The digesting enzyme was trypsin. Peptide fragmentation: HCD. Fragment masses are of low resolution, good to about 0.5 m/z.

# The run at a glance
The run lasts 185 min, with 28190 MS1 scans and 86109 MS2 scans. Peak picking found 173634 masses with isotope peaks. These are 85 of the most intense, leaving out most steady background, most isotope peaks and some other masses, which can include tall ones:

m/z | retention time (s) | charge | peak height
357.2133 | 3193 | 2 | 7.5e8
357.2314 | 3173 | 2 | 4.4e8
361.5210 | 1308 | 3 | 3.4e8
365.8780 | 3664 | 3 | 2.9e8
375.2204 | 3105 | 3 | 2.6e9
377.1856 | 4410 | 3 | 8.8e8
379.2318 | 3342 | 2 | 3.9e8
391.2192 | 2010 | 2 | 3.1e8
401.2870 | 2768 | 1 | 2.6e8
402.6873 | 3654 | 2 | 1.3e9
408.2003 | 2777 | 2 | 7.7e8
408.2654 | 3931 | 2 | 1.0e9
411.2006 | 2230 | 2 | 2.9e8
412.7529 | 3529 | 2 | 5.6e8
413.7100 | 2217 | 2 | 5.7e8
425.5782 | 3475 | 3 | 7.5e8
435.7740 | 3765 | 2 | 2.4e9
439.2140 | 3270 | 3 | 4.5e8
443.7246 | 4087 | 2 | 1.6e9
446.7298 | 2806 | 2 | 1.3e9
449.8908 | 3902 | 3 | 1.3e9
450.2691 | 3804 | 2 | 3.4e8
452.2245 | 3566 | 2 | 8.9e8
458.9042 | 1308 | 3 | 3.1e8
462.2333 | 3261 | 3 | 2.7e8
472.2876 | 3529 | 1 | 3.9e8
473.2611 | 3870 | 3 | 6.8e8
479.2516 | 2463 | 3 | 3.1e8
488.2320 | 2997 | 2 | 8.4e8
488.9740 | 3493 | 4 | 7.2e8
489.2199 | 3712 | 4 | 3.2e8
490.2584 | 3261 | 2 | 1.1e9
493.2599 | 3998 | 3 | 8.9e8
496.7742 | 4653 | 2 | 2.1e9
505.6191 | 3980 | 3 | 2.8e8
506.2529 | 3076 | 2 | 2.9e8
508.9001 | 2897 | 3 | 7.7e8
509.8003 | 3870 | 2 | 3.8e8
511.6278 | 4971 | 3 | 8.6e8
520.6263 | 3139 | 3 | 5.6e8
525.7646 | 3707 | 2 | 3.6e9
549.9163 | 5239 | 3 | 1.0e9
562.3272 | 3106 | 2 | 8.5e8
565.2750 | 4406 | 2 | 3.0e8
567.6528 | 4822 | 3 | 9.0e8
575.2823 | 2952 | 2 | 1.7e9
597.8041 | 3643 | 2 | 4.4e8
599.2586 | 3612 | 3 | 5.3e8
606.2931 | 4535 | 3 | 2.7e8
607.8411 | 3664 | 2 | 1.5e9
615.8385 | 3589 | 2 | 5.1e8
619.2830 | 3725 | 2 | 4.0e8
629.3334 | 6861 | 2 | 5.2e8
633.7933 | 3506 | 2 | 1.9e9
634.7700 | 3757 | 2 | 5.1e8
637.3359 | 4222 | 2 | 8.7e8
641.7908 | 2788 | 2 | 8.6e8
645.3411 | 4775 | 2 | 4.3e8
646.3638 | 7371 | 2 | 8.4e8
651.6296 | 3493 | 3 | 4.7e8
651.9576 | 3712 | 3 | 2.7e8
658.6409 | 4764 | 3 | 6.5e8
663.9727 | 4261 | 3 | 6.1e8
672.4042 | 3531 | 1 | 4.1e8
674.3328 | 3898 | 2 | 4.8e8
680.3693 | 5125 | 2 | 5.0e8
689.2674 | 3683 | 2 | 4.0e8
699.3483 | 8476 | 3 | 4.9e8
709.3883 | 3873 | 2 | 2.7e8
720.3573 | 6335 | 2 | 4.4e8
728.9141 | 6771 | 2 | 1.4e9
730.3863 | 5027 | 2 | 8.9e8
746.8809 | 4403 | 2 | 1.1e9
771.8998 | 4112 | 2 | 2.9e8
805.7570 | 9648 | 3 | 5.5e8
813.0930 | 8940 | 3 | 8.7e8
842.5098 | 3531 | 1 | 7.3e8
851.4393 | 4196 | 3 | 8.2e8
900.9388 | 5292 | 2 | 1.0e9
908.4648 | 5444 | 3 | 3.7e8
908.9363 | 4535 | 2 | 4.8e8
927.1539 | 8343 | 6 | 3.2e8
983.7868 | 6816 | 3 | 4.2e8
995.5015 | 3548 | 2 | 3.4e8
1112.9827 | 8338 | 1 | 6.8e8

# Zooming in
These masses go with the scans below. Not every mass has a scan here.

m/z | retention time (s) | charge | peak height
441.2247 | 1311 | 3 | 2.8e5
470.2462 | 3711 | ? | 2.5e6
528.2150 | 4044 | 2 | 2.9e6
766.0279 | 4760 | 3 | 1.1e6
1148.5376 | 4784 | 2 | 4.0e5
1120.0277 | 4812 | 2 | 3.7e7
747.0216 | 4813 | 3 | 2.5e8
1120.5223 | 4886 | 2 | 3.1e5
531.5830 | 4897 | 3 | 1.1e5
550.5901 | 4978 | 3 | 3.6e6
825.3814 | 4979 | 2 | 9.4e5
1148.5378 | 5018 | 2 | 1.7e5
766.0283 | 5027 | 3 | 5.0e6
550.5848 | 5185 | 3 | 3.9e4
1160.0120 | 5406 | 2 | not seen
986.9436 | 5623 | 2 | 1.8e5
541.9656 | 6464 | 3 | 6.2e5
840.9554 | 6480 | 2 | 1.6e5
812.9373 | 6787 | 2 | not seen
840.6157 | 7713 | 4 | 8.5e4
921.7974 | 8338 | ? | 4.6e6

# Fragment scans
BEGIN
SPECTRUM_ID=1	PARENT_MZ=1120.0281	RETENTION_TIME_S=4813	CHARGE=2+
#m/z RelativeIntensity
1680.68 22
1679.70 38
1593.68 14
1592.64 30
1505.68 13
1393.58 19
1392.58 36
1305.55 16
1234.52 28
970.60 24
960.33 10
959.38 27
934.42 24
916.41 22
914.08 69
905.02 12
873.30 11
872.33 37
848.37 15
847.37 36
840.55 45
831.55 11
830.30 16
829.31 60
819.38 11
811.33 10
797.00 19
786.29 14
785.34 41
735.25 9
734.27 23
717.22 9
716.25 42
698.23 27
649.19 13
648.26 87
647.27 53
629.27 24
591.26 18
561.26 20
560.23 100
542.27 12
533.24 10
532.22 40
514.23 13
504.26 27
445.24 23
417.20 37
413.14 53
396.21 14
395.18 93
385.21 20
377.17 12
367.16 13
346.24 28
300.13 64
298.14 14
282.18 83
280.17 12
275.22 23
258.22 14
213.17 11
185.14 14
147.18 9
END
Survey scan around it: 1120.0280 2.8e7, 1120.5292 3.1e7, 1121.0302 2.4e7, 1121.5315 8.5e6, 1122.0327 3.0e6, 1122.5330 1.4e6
First choice: DPSLFSSLSASSTSSHGSSAAQK
Certainty: 0.99
What each peak is:
ion	m/z
b5	560.23
b4-H2O	395.18
y7	648.26
y19++	914.08
b3	300.13
b8-H2O	829.31
b4	413.14
b6	647.27
y18++	840.55
b7-H2O	716.25
y8	785.34
a5	532.22
y18	1679.70
y9	872.33
y4	417.20
b8	847.37
y15	1392.58
y17	1592.64
y3	346.24
y13	1234.52
y10	959.38
y5	504.26
y20++	970.60
b9	934.42
b6-H2O	629.27
b7	734.27
y2	275.22
b9-H2O	916.41
y18 13C	1680.68
a4	385.21
b5 13C	561.26
y15 13C	1393.58
y17++	797.00
y6	591.26
b8-H2O 13C	830.30
y14	1305.55
b8 13C	848.37
y8 13C	786.29
a2	185.14
y17 13C	1593.68
b4-H2O 13C	396.21
y7 13C	649.19
y16	1505.68
y19-H2O++	905.02
b5-H2O	542.27
b2	213.17
y9 13C	873.30
a8	819.38
y10 13C	960.33
b7-H2O 13C	717.22
b7 13C	735.25
y1	147.18

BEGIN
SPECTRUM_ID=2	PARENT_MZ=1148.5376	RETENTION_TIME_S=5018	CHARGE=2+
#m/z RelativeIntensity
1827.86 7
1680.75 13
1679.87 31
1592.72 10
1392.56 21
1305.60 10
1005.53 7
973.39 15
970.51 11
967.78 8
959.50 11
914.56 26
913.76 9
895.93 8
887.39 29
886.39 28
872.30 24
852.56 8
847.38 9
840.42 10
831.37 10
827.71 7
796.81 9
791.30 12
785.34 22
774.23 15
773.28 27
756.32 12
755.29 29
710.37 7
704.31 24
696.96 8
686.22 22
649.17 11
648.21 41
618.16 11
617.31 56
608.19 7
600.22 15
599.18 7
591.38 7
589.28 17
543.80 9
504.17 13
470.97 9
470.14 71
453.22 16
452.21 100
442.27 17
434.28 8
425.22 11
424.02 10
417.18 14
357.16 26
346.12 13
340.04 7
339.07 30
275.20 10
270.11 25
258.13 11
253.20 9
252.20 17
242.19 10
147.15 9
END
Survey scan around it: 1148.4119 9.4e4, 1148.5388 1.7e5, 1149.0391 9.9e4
Relative to scan 1, this peptide measures about 57.02 Da heavier. The peaks in common include that scan's y10, y14, y15, y17, y17++, y18, y18++ and y20++. Shifted by that mass: scan 1's b2 to 270.11, b3 to 357.16, b4 to 470.14, b5 to 617.31, b6 to 704.31.
First choice: [+57.0215]-DPSLFSSLSASSTSSHGSSAAQK
Certainty: 0.70
What each peak is:
ion	m/z
b4-H2O	452.21
b4	470.14
b5	617.31
y7	648.21
y18	1679.87
b3-H2O	339.07
b8-NH3	887.39
b8-H2O	886.39
b7-H2O	773.28
b3	357.16
b2	270.11
y9	872.30
b6	704.31
y8	785.34
b6-H2O	686.22
y15	1392.56
a5	589.28
a4	442.27
b2-H2O	252.20
b4-H2O 13C	453.22
b5-NH3	600.22
b9-H2O	973.39
b7-H2O 13C	774.23
y4	417.18
y18 13C	1680.75
y5	504.17
y3	346.12
b7	791.30
y7 13C	649.17
b5 13C	618.16
y2-NH3	258.13
y20++	970.51
y10	959.50
y2	275.20
y18-H2O++	831.37
y17	1592.72
y14	1305.60
a2	242.19
y18++	840.42
y17++	796.81
y1	147.15
b4 13C	470.97
y15++	696.96
y6	591.38
b5-H2O	599.18

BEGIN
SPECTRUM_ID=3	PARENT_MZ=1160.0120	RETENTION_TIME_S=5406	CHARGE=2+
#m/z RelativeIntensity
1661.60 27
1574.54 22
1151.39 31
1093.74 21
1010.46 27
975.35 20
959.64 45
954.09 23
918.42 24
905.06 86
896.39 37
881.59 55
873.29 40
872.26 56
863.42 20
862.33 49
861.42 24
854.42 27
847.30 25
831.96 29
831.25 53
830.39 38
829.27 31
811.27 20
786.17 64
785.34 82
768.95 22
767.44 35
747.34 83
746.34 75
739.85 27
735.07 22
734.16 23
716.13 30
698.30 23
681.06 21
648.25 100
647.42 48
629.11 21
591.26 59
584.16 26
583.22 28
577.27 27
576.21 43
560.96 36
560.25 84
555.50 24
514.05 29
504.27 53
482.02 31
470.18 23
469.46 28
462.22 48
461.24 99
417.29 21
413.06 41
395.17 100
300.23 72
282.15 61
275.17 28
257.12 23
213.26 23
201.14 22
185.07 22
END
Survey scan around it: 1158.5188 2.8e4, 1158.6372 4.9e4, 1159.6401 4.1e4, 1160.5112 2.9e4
First choice: DPSLFSSLSAS[+79.9663]STSSHGSSAAQK
Certainty: 0.35
Next best: DPSLFSSLS[+79.9663]ASSTSSHGSSAAQK (prob. 0.20); DPSLFSSLSASS[+79.9663]TSSHGSSAAQK (prob. 0.20); DPSLFSSLSASST[+79.9663]SSHGSSAAQK (prob. 0.10)
What each peak is for the leading candidate:
ion	m/z
b4-H2O	395.17
y7	648.25
y19-H3PO4++	905.06
b5	560.25
y8	785.34
b3	300.23
b3-H2O	282.15
y6	591.26
y9	872.26
y5	504.27
b6	647.42
y10	959.64
b4	413.06
y9 13C	873.29
b8-H2O	829.27
parent-H2O++	1151.39
y2	275.17
y9-H2O	854.42
y18-H3PO4	1661.60
y20++	1010.46
b8	847.30
b2	213.26
y19++	954.09
y2-H2O	257.12
b7	734.16
a2	185.07
y17-H3PO4	1574.54
y22-H2O++	1093.74
b6-H2O	629.11
y4	417.29

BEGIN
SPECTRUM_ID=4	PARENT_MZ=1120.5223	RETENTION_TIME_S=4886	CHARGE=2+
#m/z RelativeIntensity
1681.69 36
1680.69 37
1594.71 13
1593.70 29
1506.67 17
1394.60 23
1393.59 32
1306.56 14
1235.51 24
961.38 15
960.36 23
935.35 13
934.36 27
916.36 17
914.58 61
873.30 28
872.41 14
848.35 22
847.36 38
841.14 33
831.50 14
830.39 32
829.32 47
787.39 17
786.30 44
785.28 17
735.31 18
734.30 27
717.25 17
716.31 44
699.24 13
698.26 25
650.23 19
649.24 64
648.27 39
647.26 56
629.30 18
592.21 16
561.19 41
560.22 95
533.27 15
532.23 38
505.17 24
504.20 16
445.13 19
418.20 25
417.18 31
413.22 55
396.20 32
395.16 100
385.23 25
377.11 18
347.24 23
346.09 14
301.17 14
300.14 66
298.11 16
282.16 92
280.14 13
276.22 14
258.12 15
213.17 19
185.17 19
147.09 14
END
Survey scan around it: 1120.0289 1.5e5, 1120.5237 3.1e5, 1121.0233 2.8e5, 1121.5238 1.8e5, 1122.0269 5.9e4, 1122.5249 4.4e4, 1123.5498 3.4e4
Against scan 1, the neutral mass is about 0.99 Da heavier. Shared peaks include scan 1's b4, b5, b6, b7, b8, b9, y1 and y19++.
First choice: DPSLFSSLSASSTSSHGSSAAQ[+0.9840]K
Certainty: 0.98
What each peak is:
ion	m/z
b4-H2O	395.16
b5	560.22
b3-H2O	282.16
b3	300.14
y7	649.24
y19++	914.58
b6	647.26
b4	413.22
b8-H2O	829.32
b7-H2O	716.31
y8	786.30
b5 13C	561.19
a5	532.23
b8	847.36
y18	1680.69
y18 13C	1681.69
y18++	841.14
y15	1393.59
b4-H2O 13C	396.20
y17	1593.70
y9	873.30
b7	734.30
b9	934.36
y4	418.20
a4	385.23
y13	1235.51
y5	505.17
y3	347.24
y10	960.36
y15 13C	1394.60
b8 13C	848.35
a2	185.17
y7 13C	650.23
b2	213.17
b6-H2O	629.30
b9-H2O	916.36
y8 13C	787.39
y16	1506.67
b7-H2O 13C	717.25
y6	592.21
y10 13C	961.38
y2-H2O	258.12
y2	276.22
y1	147.09
y14	1306.56
b9 13C	935.35
y17 13C	1594.71

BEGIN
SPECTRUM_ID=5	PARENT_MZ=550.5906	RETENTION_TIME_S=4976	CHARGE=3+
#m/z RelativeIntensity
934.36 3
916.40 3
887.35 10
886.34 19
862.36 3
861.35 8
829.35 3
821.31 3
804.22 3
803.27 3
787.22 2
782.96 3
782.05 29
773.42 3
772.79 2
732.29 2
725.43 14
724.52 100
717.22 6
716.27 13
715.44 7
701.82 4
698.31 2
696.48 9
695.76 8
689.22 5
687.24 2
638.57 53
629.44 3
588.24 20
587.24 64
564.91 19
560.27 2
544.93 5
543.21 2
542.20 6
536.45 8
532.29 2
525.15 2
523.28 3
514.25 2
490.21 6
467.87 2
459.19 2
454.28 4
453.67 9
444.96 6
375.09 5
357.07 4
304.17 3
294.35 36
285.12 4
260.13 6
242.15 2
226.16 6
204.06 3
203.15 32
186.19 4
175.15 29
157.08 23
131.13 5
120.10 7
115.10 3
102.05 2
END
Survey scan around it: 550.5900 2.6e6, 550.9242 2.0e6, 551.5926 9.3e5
First choice: SDGDFGK[+57.0215]GLEPWER
Certainty: 0.90
What each peak is:
ion	m/z
y12++	724.52
y4	587.24
y10++	638.57
y4++	294.35
b2	203.15
y13++	782.05
y1	175.15
y1-H2O	157.08
y4 13C	588.24
y7	886.34
y9++	564.91
y5	716.27
y7 13C	887.35
y8++	536.45
Imm-F	120.10
y3	490.21
b3	260.13
y5 13C	717.22
b4	375.09
b4-H2O	357.07
y6	829.35
y2	304.17
b8	821.31
b9	934.36
y5-H2O	698.31
b9++	467.87
b10++	532.29

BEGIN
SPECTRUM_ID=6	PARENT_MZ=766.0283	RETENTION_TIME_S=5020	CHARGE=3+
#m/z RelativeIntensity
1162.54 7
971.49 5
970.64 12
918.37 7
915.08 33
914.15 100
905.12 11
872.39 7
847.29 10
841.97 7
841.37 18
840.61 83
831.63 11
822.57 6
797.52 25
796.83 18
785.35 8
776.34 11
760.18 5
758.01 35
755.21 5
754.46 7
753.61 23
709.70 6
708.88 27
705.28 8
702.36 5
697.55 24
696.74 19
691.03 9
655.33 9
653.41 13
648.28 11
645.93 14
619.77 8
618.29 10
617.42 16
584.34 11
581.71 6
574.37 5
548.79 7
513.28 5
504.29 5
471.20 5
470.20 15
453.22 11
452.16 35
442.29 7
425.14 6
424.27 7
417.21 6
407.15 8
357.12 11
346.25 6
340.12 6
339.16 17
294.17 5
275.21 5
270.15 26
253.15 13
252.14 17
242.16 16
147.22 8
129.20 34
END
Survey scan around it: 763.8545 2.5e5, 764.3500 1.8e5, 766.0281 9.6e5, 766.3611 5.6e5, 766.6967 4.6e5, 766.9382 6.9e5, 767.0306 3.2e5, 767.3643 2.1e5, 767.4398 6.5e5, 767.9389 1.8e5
Compared with scan 1, this peptide measures about 57.02 Da heavier. Shared peaks include scan 1's y5, y7, y8, y9, y17++, y18++, y19++ and y20++. Shifted by that mass: scan 1's b2 to 270.15, b3 to 357.12, b4 to 470.20, b5 to 617.42.
First choice: [+57.0215]-DPSLFSSLSASSTSSHGSSAAQK
Certainty: 0.60
Next best: D[+57.0215]PSLFSSLSASSTSSHGSSAAQK (prob. 0.10)
What each peak is for the leading candidate:
ion	m/z
y19++	914.15
y18++	840.61
b4-H2O	452.16
y1-H2O	129.20
y22+++	708.88
b2	270.15
y16++	753.61
y15++	696.74
y17++	796.83
b3-H2O	339.16
b2-H2O	252.14
b5	617.42
a2	242.16
b4	470.20
y14++	653.41
y20++	970.64
y7	648.28
b3	357.12
b4-H2O 13C	453.22
y18-H2O++	831.63
y19-H2O++	905.12
y1	147.22
y8	785.35
y9	872.39
a4	442.29
y4	417.21
y3	346.25
b4 13C	471.20
parent-H2O+++	760.18
y2	275.21
y5	504.29

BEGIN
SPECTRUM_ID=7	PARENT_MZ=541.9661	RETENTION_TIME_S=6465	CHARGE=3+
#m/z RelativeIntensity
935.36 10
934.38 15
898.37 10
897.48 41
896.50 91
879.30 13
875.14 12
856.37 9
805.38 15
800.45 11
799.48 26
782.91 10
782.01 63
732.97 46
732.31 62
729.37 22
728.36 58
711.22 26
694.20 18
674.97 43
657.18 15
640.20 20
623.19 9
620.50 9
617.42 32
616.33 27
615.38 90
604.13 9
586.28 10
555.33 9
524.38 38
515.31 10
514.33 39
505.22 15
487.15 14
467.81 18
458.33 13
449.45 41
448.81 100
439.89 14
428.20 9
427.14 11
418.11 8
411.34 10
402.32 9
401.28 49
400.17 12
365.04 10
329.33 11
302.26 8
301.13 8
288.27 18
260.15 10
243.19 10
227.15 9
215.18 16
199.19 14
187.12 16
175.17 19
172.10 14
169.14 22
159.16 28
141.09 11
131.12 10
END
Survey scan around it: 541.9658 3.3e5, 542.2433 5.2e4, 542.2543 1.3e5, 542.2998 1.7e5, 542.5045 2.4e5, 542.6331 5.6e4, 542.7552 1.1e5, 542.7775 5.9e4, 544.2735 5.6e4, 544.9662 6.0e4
First choice: GNENANGAPAITLLIR
Certainty: 0.99
What each peak is:
ion	m/z
y8++ or b10++	448.81
y8 or b10	896.50
y5	615.38
y6 or b8	728.36
y3	401.28
y4	514.33
y5 13C	616.33
y7	799.48
b7-NH3	640.20
y1	175.17
y2	288.27
b11++	505.22
b7	657.18
b10-H2O++ or y8-H2O++	439.89
b2	172.10
y7 13C	800.45
y4 13C	515.31
y3 13C	402.32
b3	301.13

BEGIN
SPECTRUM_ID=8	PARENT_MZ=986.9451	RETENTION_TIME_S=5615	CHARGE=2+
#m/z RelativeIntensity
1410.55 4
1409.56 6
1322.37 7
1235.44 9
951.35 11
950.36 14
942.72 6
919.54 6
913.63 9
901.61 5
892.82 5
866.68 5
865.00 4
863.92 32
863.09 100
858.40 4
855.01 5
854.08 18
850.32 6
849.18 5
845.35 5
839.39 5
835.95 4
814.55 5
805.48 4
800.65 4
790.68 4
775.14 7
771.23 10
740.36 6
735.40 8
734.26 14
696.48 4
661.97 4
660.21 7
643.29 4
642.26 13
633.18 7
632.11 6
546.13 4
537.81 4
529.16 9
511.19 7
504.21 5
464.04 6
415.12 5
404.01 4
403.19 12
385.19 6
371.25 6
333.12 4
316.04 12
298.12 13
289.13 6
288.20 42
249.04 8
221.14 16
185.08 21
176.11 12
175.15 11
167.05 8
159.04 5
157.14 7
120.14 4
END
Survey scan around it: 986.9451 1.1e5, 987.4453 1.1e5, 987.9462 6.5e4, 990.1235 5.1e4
First choice: FTPSMSSGLDTDTETDLR
Certainty: 0.99
What each peak is:
ion	m/z
y16++	863.09
y2	288.20
y16-H2O++	854.08
a2	221.14
y8	950.36
y6	734.26
y3	403.19
y1	175.15
y8 13C	951.35
y14++	771.23
y17++	913.63
y11	1235.44
b2	249.04
y6 13C	735.40
y3-H2O	385.19
y13	1409.56
y4	504.21
y7	849.18
b4-H2O	415.12
y13 13C	1410.55
y3 13C	404.01
b5-H2O	546.13

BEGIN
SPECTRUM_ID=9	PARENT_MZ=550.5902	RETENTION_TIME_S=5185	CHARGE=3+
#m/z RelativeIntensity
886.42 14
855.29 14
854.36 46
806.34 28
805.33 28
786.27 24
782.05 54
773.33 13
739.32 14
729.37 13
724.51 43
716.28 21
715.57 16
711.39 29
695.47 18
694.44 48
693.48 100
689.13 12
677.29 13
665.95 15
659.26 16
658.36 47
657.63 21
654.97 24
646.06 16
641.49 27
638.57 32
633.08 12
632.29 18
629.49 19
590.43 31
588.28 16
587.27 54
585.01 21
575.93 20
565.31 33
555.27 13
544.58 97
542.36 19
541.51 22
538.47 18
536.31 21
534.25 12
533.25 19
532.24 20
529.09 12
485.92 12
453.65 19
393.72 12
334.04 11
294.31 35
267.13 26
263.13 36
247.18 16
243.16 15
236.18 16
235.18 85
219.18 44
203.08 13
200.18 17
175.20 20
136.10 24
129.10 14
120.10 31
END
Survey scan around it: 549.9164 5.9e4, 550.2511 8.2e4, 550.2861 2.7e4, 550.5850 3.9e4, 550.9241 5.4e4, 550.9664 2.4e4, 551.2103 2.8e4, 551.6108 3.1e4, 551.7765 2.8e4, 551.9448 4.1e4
Same precursor as scan 5, but 3 min later. The peaks in common include scan 5's y4, y4++, y5, y7, y8++, y10++, y12++ and y13++.
First choice: SDGDFGK[+57.0215]GLEPWER
Certainty: 0.60
Next best: SDGDFGKGLE[+57.0215]PWER (prob. 0.05)
What each peak is for the leading candidate:
ion	m/z
parent-H2O+++	544.58
y4	587.27
y13++	782.05
y12++	724.51
y4++	294.31
y10++	638.57
Imm-F	120.10
y8++	536.31
y5	716.28
b10++	532.24
y1	175.20
y4 13C	588.28
y7	886.42
b2	203.08

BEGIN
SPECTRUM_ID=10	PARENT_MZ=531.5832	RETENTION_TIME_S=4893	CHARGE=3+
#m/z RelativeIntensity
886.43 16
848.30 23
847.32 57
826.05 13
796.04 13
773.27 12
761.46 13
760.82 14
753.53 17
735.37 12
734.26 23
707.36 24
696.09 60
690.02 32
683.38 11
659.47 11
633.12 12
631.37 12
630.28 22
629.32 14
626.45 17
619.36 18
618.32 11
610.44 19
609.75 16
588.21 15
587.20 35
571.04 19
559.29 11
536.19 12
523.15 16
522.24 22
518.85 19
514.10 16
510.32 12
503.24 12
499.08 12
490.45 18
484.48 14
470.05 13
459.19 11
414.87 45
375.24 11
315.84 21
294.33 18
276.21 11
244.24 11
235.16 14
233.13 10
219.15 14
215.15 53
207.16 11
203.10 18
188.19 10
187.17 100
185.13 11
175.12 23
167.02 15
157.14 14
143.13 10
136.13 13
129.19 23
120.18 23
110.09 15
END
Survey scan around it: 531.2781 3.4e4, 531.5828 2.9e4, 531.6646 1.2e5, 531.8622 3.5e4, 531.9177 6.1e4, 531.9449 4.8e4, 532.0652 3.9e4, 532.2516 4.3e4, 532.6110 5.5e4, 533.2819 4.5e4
Compared with scan 5, the neutral mass is about 57.02 Da lighter. Shared peaks include that scan's b2, b4, y1, y4, y4++ and y7. Moved by the same mass, divided by the ion's charge: that scan's y12++ to 696.09, y13++ to 753.53.
First choice: SDGDFGKGLEPWER
Certainty: 0.99
What each peak is:
ion	m/z
y12++	696.09
y4	587.20
b7	707.36
y1	175.12
Imm-F	120.18
b5	522.24
y4++	294.33
b2	203.10
y13++	753.53
y7	886.43
y4 13C	588.21
y1-H2O	157.14
b2-H2O	185.13
b4	375.24

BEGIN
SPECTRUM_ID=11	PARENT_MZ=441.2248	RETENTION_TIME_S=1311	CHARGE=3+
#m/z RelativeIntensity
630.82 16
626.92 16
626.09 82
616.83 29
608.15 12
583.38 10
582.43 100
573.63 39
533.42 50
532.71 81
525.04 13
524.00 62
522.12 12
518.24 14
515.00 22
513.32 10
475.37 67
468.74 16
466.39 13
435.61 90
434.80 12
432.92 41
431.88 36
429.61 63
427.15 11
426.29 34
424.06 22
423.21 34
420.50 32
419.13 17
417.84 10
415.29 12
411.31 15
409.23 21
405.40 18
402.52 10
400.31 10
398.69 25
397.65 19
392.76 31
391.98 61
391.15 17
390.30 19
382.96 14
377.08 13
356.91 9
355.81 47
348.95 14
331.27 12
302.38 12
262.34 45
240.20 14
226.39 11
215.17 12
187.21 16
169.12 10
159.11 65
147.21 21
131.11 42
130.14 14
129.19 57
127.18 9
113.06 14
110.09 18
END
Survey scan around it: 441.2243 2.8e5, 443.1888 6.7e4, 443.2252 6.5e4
First choice: ASVDSTQDKKN[+0.9840]K
Certainty: 0.98
What each peak is:
ion	m/z
y10++	582.43
parent-H2O+++	435.61
y11++	626.09
y9++	532.71
y8++	475.37
b2	159.11
y1-H2O	129.19
y9+++	355.81
y2	262.34
a2	131.11
y7++	431.88
y1	147.21
y3	390.30
y4	518.24

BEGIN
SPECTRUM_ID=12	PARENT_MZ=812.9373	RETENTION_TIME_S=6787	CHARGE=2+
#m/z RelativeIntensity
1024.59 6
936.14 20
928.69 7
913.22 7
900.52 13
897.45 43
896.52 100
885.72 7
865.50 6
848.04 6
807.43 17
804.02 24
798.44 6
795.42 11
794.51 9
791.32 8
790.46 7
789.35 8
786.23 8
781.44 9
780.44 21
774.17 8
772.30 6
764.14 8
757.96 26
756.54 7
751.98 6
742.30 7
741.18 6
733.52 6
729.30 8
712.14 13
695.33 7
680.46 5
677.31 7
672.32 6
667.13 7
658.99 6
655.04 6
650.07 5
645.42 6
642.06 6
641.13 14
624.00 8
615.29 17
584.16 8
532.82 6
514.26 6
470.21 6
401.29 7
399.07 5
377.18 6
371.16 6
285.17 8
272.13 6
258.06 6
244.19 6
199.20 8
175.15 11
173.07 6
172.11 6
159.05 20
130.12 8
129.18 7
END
Relative to scan 7, this peptide measures about 0.98 Da heavier. The peaks in common include that scan's y1, y3, y4 and y5.
First choice: GN[+0.9840]ENANGAPAITLLIR
Certainty: 0.80
Next best: GNEN[+0.9840]ANGAPAITLLIR (prob. 0.15)
What each peak is for the leading candidate:
ion	m/z
y8	896.52
parent-H2O++	804.02
y5	615.29
b7-NH3	641.13
b8-NH3	712.14
y1	175.15
b6-NH3	584.16
b8	729.30
b3-NH3	285.17
y3	401.29
y4	514.26
b7-NH3 13C	642.06
y10	1024.59
b5-NH3	470.21
b4-NH3	399.07

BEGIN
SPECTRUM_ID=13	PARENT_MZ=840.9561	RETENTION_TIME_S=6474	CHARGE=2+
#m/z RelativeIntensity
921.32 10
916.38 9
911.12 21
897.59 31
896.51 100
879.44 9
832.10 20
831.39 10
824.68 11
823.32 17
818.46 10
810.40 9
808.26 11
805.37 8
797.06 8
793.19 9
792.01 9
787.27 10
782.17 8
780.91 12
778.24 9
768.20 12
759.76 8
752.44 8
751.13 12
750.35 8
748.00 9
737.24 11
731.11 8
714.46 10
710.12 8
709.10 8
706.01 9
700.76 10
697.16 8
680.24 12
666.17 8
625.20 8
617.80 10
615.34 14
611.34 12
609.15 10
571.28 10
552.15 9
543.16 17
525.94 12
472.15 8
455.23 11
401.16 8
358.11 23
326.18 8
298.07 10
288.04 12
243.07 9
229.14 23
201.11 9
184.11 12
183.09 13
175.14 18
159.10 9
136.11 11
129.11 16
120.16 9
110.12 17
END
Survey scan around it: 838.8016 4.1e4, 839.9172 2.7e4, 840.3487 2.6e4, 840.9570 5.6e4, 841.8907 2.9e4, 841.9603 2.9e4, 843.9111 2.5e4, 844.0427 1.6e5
Relative to scan 7, this peptide measures about 57.02 Da heavier. The peaks in common include scan 7's y1, y2, y3 and y5. Moved by the same mass: scan 7's b2 to 229.14, b3 to 358.11.
First choice: [+57.0215]-GNENANGAPAITLLIR
Certainty: 0.75
What each peak is:
ion	m/z
y8	896.51
y8 13C	897.59
b3	358.11
b2	229.14
parent-H2O++	832.10
y1	175.14
b5	543.16
y5	615.34
b8-NH3	768.20
y2	288.04
a2	201.11
b4	472.15
b7-NH3	697.16
y3	401.16

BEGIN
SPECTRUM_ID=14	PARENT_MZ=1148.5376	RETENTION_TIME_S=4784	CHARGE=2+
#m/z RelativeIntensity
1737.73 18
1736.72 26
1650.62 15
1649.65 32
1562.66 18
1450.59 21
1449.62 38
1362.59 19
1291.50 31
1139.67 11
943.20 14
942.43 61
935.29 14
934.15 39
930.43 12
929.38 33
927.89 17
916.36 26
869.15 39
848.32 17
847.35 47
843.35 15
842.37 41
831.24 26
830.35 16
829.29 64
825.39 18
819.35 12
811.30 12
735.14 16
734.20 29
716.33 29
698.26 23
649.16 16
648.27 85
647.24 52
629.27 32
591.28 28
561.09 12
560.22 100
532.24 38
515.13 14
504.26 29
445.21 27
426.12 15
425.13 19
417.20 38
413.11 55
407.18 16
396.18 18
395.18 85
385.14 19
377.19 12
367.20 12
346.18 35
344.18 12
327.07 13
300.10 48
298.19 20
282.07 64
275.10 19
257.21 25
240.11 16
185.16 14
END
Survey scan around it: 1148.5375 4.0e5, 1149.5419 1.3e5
Compared with scan 1, the neutral mass is about 57.02 Da heavier. The peaks in common include scan 1's b7, b8, y2, y3, y4, y5, y6 and y7. Shifted by that mass: scan 1's y8 to 842.37, y9 to 929.38, y13 to 1291.50, y14 to 1362.59, y15 to 1449.62.
First choice: DPSLFSSLSASSTSSH[+57.0215]GSSAAQK
Certainty: 0.90
What each peak is:
ion	m/z
b5	560.22
b4-H2O	395.18
y7	648.27
b3-H2O	282.07
b8-H2O	829.29
y19++	942.43
b4	413.11
b6	647.24
b3	300.10
b8	847.35
y8	842.37
y18++	869.15
y15	1449.62
a5	532.24
y4	417.20
y3	346.18
y9	929.38
y17	1649.65
b6-H2O	629.27
y13	1291.50
y5	504.26
b7-H2O or y15-H2O++	716.33
b7	734.20
y6	591.28
y18	1736.72
b9-H2O	916.36
y15 13C	1450.59
y2	275.10
y14	1362.59
a4	385.14
y17++ or y8-NH3	825.39
y16	1562.66
y18 13C	1737.73
b4-H2O 13C	396.18
b8 13C	848.32
b7 13C	735.14
b8-H2O 13C	830.35
y7 13C	649.16
y8 13C	843.35
y17 13C	1650.62
a2	185.16
a8	819.35
b5 13C	561.09
y9 13C	930.43
parent-H2O++	1139.67

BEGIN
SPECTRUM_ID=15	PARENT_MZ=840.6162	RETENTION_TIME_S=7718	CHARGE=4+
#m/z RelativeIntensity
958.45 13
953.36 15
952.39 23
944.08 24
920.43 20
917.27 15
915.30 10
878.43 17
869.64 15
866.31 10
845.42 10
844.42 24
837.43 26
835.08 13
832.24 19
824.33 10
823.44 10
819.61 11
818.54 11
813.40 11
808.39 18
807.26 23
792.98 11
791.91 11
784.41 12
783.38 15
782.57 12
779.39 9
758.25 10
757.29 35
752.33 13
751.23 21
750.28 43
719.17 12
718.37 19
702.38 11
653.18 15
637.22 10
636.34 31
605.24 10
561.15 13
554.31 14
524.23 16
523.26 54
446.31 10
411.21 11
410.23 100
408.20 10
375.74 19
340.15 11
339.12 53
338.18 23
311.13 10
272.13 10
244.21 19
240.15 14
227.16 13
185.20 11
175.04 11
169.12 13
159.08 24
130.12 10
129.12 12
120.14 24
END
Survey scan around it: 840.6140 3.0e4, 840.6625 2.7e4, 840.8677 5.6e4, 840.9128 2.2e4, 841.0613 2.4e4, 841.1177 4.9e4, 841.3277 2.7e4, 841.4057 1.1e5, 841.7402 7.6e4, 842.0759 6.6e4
First choice: DRWFSDLSDSSFDFKGEDSWDSPVTDYR
Certainty: 0.99
What each peak is:
ion	m/z
y6	750.28
y7	837.43
Imm-W	159.08
Imm-F	120.14
y2	338.18
y8	952.39
b6	807.26
y6 13C	751.23
b7	920.43
a2	244.21
y8 13C	953.36
y5	653.18
y4	554.31
y1	175.04
b4	605.24
b2	272.13

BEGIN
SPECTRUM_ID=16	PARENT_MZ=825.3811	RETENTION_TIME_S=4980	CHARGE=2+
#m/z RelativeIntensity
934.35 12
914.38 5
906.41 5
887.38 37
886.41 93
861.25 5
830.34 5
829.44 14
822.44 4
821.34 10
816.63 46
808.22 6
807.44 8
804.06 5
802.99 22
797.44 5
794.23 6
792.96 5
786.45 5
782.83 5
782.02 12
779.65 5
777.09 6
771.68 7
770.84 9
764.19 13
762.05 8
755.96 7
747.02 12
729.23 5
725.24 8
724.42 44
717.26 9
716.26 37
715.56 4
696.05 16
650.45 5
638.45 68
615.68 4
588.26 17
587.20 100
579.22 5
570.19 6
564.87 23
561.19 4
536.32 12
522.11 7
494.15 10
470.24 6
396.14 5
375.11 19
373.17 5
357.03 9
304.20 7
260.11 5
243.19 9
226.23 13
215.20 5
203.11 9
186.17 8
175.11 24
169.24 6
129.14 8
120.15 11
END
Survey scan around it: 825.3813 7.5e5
The same neutral mass as scan 5, in a different charge state and at about the same time. The peaks in common include that scan's y5, y6, y7, y8++, y9++, y10++, y12++ and y13++.
First choice: SDGDFGK[+57.0215]GLEPWER
Certainty: 0.90
What each peak is:
ion	m/z
y4	587.20
y7	886.41
y10++	638.45
parent-H2O++	816.63
y12++	724.42
y7 13C	887.38
y5	716.26
y1	175.11
y9++	564.87
b4	375.11
y4 13C	588.26
y11++	696.05
y6	829.44
b7	764.19
y13++	782.02
y8++	536.32
b9	934.35
Imm-F	120.15
b8	821.34
a5	494.15
b4-H2O	357.03
b2	203.11
y5 13C	717.26
y2	304.20
b5	522.11
y4-NH3	570.19
a9	906.41
b3	260.11
b6	579.22
y6 13C	830.34
b6-H2O	561.19
b8 13C	822.44

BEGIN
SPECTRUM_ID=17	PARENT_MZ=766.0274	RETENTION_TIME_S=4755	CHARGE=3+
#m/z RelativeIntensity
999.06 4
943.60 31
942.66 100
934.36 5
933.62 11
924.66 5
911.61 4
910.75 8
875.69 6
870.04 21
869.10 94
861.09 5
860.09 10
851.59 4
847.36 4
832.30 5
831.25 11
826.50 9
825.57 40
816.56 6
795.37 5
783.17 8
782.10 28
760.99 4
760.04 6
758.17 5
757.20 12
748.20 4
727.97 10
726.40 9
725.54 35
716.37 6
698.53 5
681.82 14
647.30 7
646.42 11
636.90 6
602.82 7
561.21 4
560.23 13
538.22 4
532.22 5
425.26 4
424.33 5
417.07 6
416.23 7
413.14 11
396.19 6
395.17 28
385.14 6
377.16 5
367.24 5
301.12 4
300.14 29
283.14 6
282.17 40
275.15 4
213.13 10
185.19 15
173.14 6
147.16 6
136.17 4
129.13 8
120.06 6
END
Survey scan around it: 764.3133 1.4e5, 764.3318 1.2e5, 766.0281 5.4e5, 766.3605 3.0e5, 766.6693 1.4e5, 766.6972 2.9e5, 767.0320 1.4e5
The same neutral mass as scan 14, at another charge and at about the same time. The peaks in common include scan 14's b3, b4, b5, b8, y2, y18++ and y19++.
First choice: DPSLFSSLSASSTSSH[+57.0215]GSSAAQK
Certainty: 0.60
What each peak is:
ion	m/z
y19++	942.66
y18++	869.10
y17++	825.57
b3-H2O	282.17
y15++	725.54
b3	300.14
b4-H2O	395.17
y16++	782.10
a2	185.19
y14++	681.82
b5	560.23
b4	413.14
y13++	646.42
y19-H2O++	933.62
b15++ or y22+++	727.97
y18-H2O++	860.09
b2	213.13
y12++	602.82
y1	147.16
b4-H2O 13C	396.19
Imm-F	120.06
b9	934.36
y2	275.15
y20++	999.06
b5 13C	561.21
b8	847.36

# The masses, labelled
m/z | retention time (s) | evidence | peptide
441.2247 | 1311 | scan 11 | ASVDSTQDKKN[+0.9840]K
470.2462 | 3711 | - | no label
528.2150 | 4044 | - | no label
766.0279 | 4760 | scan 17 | DPSLFSSLSASSTSSH[+57.0215]GSSAAQK (uncertain)
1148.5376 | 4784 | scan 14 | DPSLFSSLSASSTSSH[+57.0215]GSSAAQK
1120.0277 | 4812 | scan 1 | DPSLFSSLSASSTSSHGSSAAQK
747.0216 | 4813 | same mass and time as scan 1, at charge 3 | DPSLFSSLSASSTSSHGSSAAQK
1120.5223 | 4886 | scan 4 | DPSLFSSLSASSTSSHGSSAAQ[+0.9840]K
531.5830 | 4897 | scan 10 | SDGDFGKGLEPWER
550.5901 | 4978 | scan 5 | SDGDFGK[+57.0215]GLEPWER
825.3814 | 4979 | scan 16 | SDGDFGK[+57.0215]GLEPWER
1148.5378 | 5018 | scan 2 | [+57.0215]-DPSLFSSLSASSTSSHGSSAAQK (uncertain)
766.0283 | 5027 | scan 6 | [+57.0215]-DPSLFSSLSASSTSSHGSSAAQK (uncertain)
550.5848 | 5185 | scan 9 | SDGDFGK[+57.0215]GLEPWER (uncertain)
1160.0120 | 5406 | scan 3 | DPSLFSSLSAS[+79.9663]STSSHGSSAAQK (site uncertain)
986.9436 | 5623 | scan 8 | FTPSMSSGLDTDTETDLR
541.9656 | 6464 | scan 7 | GNENANGAPAITLLIR
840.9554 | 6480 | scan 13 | [+57.0215]-GNENANGAPAITLLIR (uncertain)
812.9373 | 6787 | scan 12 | GN[+0.9840]ENANGAPAITLLIR (site uncertain)
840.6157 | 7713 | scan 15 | DRWFSDLSDSSFDFKGEDSWDSPVTDYR
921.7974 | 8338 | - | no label